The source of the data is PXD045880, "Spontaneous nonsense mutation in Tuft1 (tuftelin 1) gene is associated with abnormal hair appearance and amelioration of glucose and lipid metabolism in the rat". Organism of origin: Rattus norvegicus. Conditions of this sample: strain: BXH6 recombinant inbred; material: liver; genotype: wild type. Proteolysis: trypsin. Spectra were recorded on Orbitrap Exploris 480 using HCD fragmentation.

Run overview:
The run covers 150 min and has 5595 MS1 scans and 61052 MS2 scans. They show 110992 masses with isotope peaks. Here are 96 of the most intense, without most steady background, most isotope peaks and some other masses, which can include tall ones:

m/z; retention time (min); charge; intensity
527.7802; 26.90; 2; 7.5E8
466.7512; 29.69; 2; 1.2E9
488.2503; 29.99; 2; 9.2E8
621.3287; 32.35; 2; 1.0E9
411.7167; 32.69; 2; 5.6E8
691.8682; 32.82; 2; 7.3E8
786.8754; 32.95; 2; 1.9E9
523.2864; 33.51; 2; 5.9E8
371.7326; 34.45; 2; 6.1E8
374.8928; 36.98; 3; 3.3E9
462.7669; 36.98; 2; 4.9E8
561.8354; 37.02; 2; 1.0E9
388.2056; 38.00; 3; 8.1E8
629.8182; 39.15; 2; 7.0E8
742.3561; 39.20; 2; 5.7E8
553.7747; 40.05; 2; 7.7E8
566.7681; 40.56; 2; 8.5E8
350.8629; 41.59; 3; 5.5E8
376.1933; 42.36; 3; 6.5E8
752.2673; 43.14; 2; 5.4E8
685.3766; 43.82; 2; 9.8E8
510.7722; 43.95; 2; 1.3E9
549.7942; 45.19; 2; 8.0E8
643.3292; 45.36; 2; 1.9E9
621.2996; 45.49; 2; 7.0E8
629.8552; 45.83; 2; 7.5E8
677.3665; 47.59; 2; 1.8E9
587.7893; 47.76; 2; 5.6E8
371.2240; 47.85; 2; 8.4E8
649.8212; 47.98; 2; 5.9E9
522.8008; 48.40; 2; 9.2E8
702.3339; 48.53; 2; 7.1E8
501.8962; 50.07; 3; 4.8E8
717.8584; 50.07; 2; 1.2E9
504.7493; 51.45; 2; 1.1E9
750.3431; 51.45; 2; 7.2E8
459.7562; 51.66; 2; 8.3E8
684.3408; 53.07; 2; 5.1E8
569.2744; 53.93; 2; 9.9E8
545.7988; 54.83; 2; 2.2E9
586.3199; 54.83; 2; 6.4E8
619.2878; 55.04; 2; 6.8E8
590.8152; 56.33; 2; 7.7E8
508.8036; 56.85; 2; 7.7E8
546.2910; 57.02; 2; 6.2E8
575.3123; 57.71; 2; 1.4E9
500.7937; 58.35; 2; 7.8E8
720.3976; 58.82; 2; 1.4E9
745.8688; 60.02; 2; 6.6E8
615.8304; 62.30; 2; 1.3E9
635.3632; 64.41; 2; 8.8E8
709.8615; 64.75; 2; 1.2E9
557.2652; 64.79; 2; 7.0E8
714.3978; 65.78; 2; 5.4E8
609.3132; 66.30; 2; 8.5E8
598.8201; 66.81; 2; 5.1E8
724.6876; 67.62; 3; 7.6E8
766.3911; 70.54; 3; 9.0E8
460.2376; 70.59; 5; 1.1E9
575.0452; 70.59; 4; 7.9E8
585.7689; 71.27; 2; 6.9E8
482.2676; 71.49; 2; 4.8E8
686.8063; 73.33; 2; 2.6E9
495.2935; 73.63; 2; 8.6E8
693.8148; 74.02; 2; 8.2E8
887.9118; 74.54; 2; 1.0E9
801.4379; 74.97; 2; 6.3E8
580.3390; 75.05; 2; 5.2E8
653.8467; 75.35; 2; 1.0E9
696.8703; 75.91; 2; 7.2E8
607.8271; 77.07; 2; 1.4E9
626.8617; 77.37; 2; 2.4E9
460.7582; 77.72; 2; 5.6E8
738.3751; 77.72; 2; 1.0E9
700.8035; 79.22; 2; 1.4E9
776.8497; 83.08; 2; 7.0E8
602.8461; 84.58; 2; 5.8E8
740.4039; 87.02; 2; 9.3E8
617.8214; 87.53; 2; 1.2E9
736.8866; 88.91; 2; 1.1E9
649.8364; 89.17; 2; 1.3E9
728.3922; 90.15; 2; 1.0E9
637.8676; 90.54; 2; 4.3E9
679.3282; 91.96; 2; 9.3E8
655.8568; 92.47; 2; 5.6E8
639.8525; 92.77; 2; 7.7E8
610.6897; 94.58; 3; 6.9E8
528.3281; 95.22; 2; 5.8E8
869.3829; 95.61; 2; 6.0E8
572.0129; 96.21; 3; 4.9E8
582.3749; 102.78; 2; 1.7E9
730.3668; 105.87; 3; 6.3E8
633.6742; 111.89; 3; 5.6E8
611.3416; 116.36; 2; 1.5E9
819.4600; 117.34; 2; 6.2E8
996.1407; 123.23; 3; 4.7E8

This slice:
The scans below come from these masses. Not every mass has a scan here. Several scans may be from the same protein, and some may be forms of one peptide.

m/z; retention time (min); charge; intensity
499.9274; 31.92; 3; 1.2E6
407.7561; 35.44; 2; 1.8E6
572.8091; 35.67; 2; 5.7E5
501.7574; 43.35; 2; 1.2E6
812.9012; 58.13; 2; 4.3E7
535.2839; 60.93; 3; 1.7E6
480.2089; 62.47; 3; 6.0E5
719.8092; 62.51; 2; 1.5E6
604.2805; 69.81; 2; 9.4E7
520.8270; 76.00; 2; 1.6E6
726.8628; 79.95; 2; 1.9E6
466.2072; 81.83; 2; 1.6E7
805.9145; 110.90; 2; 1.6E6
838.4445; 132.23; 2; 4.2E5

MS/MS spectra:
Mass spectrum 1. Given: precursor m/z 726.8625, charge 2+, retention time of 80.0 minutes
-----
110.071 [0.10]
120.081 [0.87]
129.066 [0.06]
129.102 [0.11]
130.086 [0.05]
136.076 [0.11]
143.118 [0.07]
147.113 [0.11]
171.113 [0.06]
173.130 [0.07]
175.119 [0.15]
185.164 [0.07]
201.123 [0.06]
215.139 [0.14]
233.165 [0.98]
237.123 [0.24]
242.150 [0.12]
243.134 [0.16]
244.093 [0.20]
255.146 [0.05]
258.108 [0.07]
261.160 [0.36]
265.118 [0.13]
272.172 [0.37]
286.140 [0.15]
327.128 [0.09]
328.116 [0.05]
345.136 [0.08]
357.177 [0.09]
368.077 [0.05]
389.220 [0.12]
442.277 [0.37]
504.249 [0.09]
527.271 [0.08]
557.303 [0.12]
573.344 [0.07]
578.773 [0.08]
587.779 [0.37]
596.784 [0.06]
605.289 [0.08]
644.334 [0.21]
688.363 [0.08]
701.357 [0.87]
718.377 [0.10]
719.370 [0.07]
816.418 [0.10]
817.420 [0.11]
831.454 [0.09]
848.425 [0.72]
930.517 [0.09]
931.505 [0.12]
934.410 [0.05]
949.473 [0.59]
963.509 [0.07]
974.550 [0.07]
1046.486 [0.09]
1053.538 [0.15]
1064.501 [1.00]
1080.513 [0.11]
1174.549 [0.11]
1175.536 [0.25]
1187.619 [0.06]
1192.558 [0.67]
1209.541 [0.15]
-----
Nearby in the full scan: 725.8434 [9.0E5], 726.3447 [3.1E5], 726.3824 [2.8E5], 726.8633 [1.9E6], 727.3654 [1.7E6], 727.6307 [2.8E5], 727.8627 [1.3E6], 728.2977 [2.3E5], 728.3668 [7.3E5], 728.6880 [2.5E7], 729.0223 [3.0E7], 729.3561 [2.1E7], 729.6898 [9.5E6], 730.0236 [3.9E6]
Top hit: FLQDTFGSDGLPR (0.99)
Protein: Alpha-mannosidase (Man2b1, F7FG85)
Ions assigned: y1 at 175.119, y2 at 272.172, y4 at 442.277, y5 at 557.303, y6 at 644.334, y7 at 701.357, y8 at 848.425, y9 at 949.473, y10 at 1064.501, y11 at 1192.558, y11++ at 596.784, b2 at 261.160, b3 at 389.220, b4 at 504.249, b5 at 605.289, y2-NH3 at 255.146, y10-H2O at 1046.486, y11-H2O at 1174.549, y11-NH3 at 1175.536, y11-H2O++ at 587.779, a2 at 233.165, internal GL-CO at 143.118, internal GL at 171.113, internal LQ at 242.150, internal QD at 244.093, internal DGL at 286.140, internal LQD at 357.177, imm(F) at 120.081

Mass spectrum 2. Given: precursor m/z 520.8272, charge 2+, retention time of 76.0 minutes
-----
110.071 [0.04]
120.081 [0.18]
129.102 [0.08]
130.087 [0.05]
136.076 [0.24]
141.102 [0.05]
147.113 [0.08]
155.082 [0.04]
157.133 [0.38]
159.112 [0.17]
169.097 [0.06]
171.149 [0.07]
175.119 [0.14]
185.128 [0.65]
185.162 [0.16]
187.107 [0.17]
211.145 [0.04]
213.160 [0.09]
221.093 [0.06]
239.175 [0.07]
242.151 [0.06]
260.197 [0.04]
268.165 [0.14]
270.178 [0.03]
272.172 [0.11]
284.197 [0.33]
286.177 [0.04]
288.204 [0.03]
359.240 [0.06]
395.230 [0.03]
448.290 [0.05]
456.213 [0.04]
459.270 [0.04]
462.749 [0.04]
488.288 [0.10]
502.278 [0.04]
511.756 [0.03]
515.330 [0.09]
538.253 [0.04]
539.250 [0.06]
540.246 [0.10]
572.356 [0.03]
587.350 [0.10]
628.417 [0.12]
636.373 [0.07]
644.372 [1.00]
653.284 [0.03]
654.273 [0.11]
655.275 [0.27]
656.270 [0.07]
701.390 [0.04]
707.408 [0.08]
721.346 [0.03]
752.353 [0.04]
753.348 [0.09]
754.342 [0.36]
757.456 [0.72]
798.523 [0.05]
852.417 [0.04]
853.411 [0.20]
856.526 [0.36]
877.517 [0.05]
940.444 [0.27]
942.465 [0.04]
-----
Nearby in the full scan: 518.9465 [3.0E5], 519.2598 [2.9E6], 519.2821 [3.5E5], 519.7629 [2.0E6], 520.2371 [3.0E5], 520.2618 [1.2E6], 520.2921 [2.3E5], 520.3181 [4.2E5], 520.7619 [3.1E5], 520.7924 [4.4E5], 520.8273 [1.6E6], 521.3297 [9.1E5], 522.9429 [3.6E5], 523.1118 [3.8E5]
Top hit: ALVLGVEAIR (0.99)
Protein: Indoleamine 2,3-dioxygenase 2 (Ido2, F1LV46)
Ions assigned: y1 at 175.119, y2 at 288.204, y3 at 359.240, y4 at 488.288, y5 at 587.350, y6 at 644.372, y7 at 757.456, y8 at 856.526, b2 at 185.128, b3 at 284.197, a2 at 157.133, internal LV at 213.160

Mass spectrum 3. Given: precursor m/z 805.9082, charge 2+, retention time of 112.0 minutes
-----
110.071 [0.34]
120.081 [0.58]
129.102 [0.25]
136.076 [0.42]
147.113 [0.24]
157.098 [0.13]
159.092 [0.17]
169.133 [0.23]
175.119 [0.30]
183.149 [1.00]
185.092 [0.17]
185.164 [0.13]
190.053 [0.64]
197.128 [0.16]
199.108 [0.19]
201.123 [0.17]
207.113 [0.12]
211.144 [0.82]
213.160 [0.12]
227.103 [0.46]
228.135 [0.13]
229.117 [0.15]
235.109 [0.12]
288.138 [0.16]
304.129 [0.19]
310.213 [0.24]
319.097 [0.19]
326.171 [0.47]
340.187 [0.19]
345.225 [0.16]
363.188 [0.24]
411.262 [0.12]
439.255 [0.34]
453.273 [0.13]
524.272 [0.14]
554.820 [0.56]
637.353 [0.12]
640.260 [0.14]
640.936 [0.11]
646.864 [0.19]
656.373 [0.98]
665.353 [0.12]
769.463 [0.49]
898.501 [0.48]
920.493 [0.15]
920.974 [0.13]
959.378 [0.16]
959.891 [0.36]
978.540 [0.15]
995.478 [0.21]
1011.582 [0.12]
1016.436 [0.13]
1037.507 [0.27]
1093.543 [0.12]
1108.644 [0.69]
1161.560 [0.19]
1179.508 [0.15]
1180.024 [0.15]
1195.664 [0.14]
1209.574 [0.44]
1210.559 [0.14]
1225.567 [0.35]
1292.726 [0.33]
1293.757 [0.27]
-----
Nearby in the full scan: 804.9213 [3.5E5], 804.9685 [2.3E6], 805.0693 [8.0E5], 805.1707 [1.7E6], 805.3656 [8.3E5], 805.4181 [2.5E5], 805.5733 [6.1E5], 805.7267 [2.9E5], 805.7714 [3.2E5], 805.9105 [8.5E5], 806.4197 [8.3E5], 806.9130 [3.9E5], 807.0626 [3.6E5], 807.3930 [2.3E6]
Top hit: (+42.01)-M(+15.99)EPSPLELPVDAVR (0.99)
Protein: Kynureninase (Kynu, P70712)
Ions assigned: y1 at 175.119, y3 at 345.225, y6 at 656.373, y7 at 769.463, y8 at 898.501, y9 at 1011.582, y10 at 1108.644, y10++ at 554.820, y11 at 1195.664, y12 at 1292.726, y12++ at 646.864, b1 at 190.053, b2 at 319.097, internal LPV at 310.213, internal PLE at 340.187, internal ELPV at 439.255, internal PLEL at 453.273, internal PSPLE at 524.272, internal PSPLEL at 637.353

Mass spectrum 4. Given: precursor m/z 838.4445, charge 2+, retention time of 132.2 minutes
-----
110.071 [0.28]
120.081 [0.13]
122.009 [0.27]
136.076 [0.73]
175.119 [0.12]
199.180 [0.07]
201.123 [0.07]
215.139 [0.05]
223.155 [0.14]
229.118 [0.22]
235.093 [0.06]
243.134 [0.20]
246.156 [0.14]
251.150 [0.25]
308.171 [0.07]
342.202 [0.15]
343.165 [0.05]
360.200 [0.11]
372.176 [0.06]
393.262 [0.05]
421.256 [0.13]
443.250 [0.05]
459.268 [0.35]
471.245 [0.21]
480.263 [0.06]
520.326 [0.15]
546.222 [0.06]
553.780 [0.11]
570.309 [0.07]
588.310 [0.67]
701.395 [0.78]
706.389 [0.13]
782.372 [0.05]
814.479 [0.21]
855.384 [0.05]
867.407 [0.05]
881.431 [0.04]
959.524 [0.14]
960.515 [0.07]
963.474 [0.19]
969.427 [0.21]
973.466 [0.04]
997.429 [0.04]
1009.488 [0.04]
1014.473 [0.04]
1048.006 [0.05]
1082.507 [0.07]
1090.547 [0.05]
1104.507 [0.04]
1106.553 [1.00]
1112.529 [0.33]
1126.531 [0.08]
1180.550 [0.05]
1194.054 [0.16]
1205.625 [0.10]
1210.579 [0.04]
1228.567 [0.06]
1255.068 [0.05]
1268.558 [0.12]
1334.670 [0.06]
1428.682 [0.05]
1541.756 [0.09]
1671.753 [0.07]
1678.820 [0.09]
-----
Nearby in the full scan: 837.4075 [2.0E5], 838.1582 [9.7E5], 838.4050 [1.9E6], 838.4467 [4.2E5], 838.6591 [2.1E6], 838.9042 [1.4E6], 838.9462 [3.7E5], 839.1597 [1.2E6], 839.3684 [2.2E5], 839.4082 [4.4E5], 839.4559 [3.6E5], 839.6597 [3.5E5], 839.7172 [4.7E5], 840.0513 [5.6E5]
Top hit: VELEVPQVC(+45.99)TLIMR (0.90)
Protein: Apolipoprotein B-100 (Apob, Q7TMA5)
Ions assigned: y1 at 175.119, y6 at 782.372, y9 at 1106.553, y9++ at 553.780, y10 at 1205.625, y11 at 1334.670, b2 at 229.118, b3 at 342.202, b4 at 471.245, b5 at 570.309, b10-H2O at 1126.531, a2 at 201.123, a4 at 443.250, internal ELE at 372.176

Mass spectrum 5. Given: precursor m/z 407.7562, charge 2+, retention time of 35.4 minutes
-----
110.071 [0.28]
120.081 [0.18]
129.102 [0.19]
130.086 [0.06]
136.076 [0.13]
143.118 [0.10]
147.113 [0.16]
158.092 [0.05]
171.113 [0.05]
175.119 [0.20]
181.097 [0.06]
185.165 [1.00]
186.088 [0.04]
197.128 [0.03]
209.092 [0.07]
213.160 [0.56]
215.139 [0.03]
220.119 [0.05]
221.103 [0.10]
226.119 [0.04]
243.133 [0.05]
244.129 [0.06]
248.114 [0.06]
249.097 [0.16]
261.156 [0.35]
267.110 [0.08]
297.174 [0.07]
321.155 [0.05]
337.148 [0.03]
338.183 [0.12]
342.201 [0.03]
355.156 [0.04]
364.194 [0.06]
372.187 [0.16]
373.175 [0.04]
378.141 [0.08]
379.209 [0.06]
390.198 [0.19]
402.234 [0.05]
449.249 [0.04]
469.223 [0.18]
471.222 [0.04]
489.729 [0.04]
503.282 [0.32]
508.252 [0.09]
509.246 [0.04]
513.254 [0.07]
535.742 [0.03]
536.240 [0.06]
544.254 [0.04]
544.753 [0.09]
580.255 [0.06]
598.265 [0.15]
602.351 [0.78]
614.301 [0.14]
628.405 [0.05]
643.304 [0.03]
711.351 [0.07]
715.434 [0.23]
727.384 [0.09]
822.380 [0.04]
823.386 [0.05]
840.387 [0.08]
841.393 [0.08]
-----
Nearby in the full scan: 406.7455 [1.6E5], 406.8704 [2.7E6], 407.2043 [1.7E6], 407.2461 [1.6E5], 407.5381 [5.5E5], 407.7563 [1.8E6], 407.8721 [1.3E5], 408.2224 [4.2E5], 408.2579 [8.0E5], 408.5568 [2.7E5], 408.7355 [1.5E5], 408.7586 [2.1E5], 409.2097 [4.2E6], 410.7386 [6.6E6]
Top hit: VLVIENK (0.99)
Protein: Alpha-mannosidase (Man2b1, F7FG85)
Ions assigned: y1 at 147.113, y2 at 261.156, y3 at 390.198, y4 at 503.282, y5 at 602.351, y6 at 715.434, b2 at 213.160, y1-H2O at 129.102, y1-NH3 at 130.086, y2-NH3 at 244.129, y3-H2O at 372.187, y3-NH3 at 373.175, a2 at 185.165, internal IE-CO at 215.139, internal IE at 243.133, internal VIE at 342.201
Apparently also in the isolation window: LQHEIEMYR, 3+, precursor 406.87. Ions: y1 at 175.119, y2 at 338.183, b3 at 379.209, y3 at 469.223, b4 at 508.252, y4 at 598.265, y5 at 711.351, y6 at 840.387

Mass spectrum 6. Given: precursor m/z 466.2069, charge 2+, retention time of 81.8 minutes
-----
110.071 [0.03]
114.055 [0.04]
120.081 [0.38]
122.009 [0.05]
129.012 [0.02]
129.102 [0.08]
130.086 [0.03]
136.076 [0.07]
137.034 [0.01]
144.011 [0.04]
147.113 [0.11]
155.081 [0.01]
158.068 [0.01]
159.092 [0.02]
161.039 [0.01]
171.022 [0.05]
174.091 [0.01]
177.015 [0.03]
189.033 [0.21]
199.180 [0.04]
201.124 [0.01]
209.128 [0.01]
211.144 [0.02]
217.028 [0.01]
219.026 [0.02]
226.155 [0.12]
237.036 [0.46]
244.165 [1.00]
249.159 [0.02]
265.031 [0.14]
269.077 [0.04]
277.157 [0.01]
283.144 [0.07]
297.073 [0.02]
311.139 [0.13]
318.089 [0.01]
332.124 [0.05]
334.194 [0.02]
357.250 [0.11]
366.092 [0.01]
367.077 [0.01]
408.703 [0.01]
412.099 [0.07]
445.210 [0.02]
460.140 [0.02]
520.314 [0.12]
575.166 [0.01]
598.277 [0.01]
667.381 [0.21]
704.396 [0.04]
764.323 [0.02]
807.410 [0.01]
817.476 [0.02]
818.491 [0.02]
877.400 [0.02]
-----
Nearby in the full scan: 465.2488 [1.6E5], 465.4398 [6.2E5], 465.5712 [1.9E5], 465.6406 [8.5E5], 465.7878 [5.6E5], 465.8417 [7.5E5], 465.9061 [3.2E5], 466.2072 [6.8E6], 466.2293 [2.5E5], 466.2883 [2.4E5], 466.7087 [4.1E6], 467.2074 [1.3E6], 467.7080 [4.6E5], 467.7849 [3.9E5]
Top hit: DC(+45.99)FYIPK (0.99)
Protein: Kynureninase (Kynu, P70712)
Ions assigned: y1 at 147.113, y2 at 244.165, y3 at 357.250, y4 at 520.314, y5 at 667.381, y5++ at 334.194, b2 at 265.031, b3 at 412.099, b4 at 575.166, y1-H2O at 129.102, y1-NH3 at 130.086, y2-H2O at 226.155, a2 at 237.036, internal IP at 211.144, internal C(+45.99)F-CO at 269.077, internal FY-CO at 283.144, internal C(+45.99)F at 297.073, internal FY at 311.139, internal C(+45.99)FY at 460.140, imm(F) at 120.081, imm(Y) at 136.076

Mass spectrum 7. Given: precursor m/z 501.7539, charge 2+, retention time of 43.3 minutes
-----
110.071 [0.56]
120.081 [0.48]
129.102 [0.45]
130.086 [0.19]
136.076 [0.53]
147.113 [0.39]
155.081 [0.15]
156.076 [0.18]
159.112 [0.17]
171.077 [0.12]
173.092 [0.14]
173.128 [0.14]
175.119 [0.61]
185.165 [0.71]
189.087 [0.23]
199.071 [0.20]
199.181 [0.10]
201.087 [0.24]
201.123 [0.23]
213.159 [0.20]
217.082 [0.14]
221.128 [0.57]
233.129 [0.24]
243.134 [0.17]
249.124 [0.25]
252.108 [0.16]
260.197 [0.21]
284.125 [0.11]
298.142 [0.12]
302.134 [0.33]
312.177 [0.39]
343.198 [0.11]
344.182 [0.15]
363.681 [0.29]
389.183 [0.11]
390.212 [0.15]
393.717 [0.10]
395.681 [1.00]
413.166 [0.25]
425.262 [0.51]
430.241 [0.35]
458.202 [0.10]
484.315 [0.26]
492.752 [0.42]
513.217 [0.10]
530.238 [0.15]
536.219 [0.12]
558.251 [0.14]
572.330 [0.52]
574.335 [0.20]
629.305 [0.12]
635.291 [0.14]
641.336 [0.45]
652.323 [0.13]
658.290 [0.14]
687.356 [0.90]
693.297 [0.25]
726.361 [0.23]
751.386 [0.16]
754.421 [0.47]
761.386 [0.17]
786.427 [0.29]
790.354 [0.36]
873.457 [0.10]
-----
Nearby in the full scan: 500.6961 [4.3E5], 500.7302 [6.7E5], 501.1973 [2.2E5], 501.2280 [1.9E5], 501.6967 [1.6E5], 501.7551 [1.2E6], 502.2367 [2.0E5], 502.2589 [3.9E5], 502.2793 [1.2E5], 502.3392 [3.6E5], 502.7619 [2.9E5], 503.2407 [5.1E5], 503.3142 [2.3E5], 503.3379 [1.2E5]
Top hit: ESVDFLHR (0.99)
Protein: Indoleamine 2,3-dioxygenase 2 (Ido2, F1LV46)
Ions assigned: y1 at 175.119, y2 at 312.177, y3 at 425.262, y4 at 572.330, y5 at 687.356, y5++ at 344.182, y6 at 786.427, y6++ at 393.717, y7 at 873.457, b2 at 217.082, b2-H2O at 199.071, b3-H2O at 298.142, b4-H2O at 413.166, a2 at 189.087, precursor-H2O++ at 492.752, internal SVD-H2O at 284.125, internal SVD at 302.134, imm(H) at 110.071, imm(F) at 120.081

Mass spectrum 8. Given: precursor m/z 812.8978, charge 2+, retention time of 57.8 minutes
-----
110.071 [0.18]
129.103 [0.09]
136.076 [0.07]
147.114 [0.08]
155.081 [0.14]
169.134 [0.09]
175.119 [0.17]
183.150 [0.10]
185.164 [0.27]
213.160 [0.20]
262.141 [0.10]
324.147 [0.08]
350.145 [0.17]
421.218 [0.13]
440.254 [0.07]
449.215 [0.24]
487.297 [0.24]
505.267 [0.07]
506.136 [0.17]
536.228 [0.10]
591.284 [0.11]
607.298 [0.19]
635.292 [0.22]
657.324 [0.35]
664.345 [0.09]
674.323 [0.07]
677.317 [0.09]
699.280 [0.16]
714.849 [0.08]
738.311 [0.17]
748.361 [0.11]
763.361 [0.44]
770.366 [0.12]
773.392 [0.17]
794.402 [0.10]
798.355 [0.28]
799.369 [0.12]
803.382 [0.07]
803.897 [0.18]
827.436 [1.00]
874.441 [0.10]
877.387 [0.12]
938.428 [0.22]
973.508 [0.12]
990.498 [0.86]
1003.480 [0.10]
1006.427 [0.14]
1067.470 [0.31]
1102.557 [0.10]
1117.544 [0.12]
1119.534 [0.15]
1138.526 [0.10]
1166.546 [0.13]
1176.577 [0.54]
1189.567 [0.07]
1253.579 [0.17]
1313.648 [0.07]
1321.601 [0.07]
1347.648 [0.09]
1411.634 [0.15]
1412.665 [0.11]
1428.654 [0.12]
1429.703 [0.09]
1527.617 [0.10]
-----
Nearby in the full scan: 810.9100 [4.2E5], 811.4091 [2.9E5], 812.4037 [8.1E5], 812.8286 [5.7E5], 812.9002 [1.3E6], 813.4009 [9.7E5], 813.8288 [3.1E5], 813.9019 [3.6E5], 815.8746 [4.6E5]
Top hit: VPDHWYPQDLQAR (0.99)
Protein: Glutathione S-transferase theta-1 (Gstt1, Q01579)
Ions assigned: y1 at 175.119, y4 at 487.297, y7 at 827.436, y8 at 990.498, y9 at 1176.577, y10 at 1313.648, y10++ at 657.324, y11 at 1428.654, y12++ at 763.361, b4 at 449.215, b5 at 635.292, b6 at 798.355, y11-NH3 at 1411.634, a2 at 169.134, a4 at 421.218, a5 at 607.298, a6 at 770.366, precursor-H2O++ at 803.897, internal HW at 324.147, internal PDH at 350.145, internal PDHW at 536.228, imm(H) at 110.071, imm(Y) at 136.076

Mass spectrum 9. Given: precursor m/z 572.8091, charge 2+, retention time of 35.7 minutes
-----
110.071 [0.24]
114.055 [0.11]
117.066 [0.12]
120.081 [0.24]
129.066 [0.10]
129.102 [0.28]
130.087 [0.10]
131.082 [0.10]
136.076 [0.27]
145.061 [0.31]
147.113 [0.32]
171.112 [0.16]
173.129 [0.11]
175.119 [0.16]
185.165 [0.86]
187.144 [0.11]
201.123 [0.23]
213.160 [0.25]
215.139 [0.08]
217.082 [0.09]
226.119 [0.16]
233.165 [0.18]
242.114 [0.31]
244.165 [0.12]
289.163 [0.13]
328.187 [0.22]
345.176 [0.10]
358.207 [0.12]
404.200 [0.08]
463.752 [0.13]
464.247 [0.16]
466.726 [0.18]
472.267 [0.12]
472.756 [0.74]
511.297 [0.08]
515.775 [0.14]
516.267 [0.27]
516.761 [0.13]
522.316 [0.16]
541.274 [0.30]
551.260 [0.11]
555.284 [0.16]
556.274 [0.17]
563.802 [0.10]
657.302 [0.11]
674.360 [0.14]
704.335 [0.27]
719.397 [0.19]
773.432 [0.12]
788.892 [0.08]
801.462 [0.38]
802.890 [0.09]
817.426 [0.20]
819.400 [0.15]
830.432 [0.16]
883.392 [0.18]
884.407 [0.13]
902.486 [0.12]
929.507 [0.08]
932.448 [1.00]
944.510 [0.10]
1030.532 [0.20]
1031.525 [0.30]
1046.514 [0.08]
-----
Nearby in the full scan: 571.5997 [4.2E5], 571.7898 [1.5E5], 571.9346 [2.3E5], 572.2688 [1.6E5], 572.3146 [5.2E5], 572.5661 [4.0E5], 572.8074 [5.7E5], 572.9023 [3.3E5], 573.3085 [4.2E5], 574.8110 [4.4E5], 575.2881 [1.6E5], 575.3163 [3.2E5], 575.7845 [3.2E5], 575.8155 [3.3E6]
Top hit: LVDLYHQEK (0.90)
Protein: SKI3 subunit of superkiller complex (Skic3, D3ZL50)
Ions assigned: y1 at 147.113, y4 at 541.274, y5 at 704.335, y6 at 817.426, y7 at 932.448, y7++ at 466.726, y8 at 1031.525, y8++ at 516.267, b2 at 213.160, b3 at 328.187, y1-H2O at 129.102, y1-NH3 at 130.087, a2 at 185.165, precursor-H2O++ at 563.802, imm(H) at 110.071, imm(Y) at 136.076

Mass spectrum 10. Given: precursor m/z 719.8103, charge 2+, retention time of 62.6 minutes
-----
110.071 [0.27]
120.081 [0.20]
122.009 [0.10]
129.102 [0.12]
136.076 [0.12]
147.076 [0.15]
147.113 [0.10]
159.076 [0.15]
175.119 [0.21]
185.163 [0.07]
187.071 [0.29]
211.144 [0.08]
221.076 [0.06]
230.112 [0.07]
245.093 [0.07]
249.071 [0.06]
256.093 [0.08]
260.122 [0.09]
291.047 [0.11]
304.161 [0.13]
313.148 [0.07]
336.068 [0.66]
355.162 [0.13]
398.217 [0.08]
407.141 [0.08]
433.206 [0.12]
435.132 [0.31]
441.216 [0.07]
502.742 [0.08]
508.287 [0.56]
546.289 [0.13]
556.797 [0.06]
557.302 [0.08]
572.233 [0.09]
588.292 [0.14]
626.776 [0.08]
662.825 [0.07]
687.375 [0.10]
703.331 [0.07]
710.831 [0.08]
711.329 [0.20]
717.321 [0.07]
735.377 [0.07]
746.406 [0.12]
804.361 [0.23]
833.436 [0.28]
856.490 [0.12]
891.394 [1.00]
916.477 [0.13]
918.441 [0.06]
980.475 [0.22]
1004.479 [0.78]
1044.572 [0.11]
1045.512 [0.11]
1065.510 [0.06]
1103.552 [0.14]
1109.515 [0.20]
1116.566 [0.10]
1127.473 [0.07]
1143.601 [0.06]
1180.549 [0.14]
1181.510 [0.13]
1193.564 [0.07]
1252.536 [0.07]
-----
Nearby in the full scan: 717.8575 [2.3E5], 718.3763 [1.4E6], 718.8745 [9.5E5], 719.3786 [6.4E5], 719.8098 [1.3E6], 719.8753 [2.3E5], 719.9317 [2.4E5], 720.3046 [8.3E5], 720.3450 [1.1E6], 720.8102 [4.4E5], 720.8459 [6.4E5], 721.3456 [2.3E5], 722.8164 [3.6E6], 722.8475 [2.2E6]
Top hit: DAC(+45.99)VISSEFHER (0.99)
Protein: Transmembrane 9 superfamily member 2 (Tm9sf2, Q66HG5)
Ions assigned: y1 at 175.119, y2 at 304.161, y3 at 441.216, y4 at 588.292, y6 at 804.361, y7 at 891.394, y8 at 1004.479, y8++ at 502.742, y9 at 1103.552, y10 at 1252.536, y10++ at 626.776, b2 at 187.071, b3 at 336.068, b4 at 435.132, a2 at 159.076, a4 at 407.141, internal C(+45.99)V-CO at 221.076, internal C(+45.99)V at 249.071, imm(H) at 110.071, imm(F) at 120.081
Apparently also in the isolation window: TGTAEM(+15.99)SSILEER, 2+, precursor 720.35. Ions: b3 at 260.122, y3 at 433.206, y4 at 546.289, y6 at 746.406, y7 at 833.436, y8 at 980.475, y9 at 1109.515, y10 at 1180.549

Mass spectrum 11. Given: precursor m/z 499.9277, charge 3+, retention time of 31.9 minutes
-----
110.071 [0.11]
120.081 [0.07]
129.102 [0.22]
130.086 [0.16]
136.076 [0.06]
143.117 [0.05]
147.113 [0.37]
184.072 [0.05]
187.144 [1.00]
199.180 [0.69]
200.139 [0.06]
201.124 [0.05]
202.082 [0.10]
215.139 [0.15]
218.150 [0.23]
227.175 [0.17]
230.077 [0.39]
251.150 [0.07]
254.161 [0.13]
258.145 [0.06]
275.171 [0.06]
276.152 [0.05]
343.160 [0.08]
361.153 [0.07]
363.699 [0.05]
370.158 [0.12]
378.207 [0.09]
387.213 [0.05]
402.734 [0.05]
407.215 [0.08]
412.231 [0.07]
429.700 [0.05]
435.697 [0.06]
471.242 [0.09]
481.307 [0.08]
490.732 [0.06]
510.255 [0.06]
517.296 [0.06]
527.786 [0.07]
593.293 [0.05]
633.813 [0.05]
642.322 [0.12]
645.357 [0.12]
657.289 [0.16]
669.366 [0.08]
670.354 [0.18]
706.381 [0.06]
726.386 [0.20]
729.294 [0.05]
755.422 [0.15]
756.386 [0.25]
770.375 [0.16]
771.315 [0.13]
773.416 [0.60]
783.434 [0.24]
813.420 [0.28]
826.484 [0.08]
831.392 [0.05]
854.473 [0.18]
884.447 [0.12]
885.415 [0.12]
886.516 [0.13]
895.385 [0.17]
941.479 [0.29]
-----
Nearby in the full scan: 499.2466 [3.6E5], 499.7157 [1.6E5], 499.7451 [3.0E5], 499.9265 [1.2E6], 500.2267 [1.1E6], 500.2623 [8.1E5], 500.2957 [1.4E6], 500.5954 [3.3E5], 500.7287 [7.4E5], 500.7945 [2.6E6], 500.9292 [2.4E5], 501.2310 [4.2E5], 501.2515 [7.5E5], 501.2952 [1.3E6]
Top hit: TIDNLGASGGSLHQK (0.99)
Protein: SKI3 subunit of superkiller complex (Skic3, D3ZL50)
Ions assigned: y1 at 147.113, y2 at 275.171, y3 at 412.231, y6 at 669.366, y7 at 726.386, y7++ at 363.699, y8 at 813.420, y8++ at 407.215, y10 at 941.479, y10++ at 471.242, y11++ at 527.786, y13++ at 642.322, b2 at 215.139, y1-H2O at 129.102, y1-NH3 at 130.086, y2-NH3 at 258.145, y13-NH3++ at 633.813, a2 at 187.144, internal SGG-H2O at 184.072, internal SGG at 202.082, internal IDN at 343.160, imm(H) at 110.071

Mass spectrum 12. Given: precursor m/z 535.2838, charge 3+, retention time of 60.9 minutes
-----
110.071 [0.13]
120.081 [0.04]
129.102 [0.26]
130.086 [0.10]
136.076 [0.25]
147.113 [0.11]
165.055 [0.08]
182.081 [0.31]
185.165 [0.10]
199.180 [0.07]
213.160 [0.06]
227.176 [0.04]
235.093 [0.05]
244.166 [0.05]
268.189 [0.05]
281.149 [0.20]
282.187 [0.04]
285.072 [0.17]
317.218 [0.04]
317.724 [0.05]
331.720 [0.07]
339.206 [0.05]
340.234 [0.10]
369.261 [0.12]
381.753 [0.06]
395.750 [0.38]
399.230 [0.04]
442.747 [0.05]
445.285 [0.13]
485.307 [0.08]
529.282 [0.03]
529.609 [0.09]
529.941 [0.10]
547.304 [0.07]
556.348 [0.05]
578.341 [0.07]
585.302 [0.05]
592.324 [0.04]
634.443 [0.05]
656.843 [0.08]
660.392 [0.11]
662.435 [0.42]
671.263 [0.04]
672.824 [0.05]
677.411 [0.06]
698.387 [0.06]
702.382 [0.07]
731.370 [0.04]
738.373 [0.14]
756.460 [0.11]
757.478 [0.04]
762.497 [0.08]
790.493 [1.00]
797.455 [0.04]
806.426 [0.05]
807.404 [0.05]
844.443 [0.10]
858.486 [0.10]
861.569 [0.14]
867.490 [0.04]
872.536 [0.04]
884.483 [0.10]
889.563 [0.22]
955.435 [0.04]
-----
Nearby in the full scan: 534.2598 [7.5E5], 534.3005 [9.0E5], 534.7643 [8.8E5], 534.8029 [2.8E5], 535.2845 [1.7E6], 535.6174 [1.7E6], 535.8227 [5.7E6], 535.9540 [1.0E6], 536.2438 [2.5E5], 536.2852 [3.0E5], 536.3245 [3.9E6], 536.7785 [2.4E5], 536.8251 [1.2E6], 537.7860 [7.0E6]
Top hit: KYEDAISHLTEGLK (0.99)
Protein: SKI3 subunit of superkiller complex (Skic3, D3ZL50)
Ions assigned: y1 at 147.113, y3 at 317.218, y5 at 547.304, y6 at 660.392, y7 at 797.455, y7++ at 399.230, y8 at 884.483, y8++ at 442.747, y11++ at 592.324, y12++ at 656.843, y13++ at 738.373, b12++ at 672.824, y1-H2O at 129.102, y1-NH3 at 130.086, precursor-H2O+++ at 529.282, precursor-NH3+++ at 529.609, imm(H) at 110.071, imm(Y) at 136.076, precursor-NH3+++ isotope at 529.941

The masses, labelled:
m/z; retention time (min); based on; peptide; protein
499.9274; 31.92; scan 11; TIDNLGASGGSLHQK; Skic3
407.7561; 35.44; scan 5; VLVIENK; Man2b1
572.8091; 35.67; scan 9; LVDLYHQEK; Skic3
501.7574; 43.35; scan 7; ESVDFLHR; Ido2
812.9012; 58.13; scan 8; VPDHWYPQDLQAR; Gstt1
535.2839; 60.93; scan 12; KYEDAISHLTEGLK; Skic3
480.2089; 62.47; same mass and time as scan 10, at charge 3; DAC(+45.99)VISSEFHER; Tm9sf2
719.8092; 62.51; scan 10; DAC(+45.99)VISSEFHER; Tm9sf2
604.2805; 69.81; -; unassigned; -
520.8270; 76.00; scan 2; ALVLGVEAIR; Ido2
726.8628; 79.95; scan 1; FLQDTFGSDGLPR; Man2b1
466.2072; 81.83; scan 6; DC(+45.99)FYIPK; Kynu
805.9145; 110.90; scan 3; (+42.01)-M(+15.99)EPSPLELPVDAVR; Kynu
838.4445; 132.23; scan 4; VELEVPQVC(+45.99)TLIMR; Apob

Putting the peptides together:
- Scans 1 and 5: 2 peptides of Alpha-mannosidase (Man2b1, F7FG85). These scans cover residues 189-201 and 615-621 of its 1020 residues.
- Scans 2 and 7: 2 peptides of Indoleamine 2,3-dioxygenase 2 (Ido2, F1LV46). These scans cover residues 184-193 and 288-295 of its 405 residues.
- Scans 3 and 6: 2 peptides of Kynureninase (Kynu, P70712). These scans cover residues 1-14 and 44-50 of its 464 residues.
- Scans 9, 11 and 12: 3 peptides of SKI3 subunit of superkiller complex (Skic3, D3ZL50). These scans cover residues 122-130, 287-300 and 335-349 of its 1563 residues.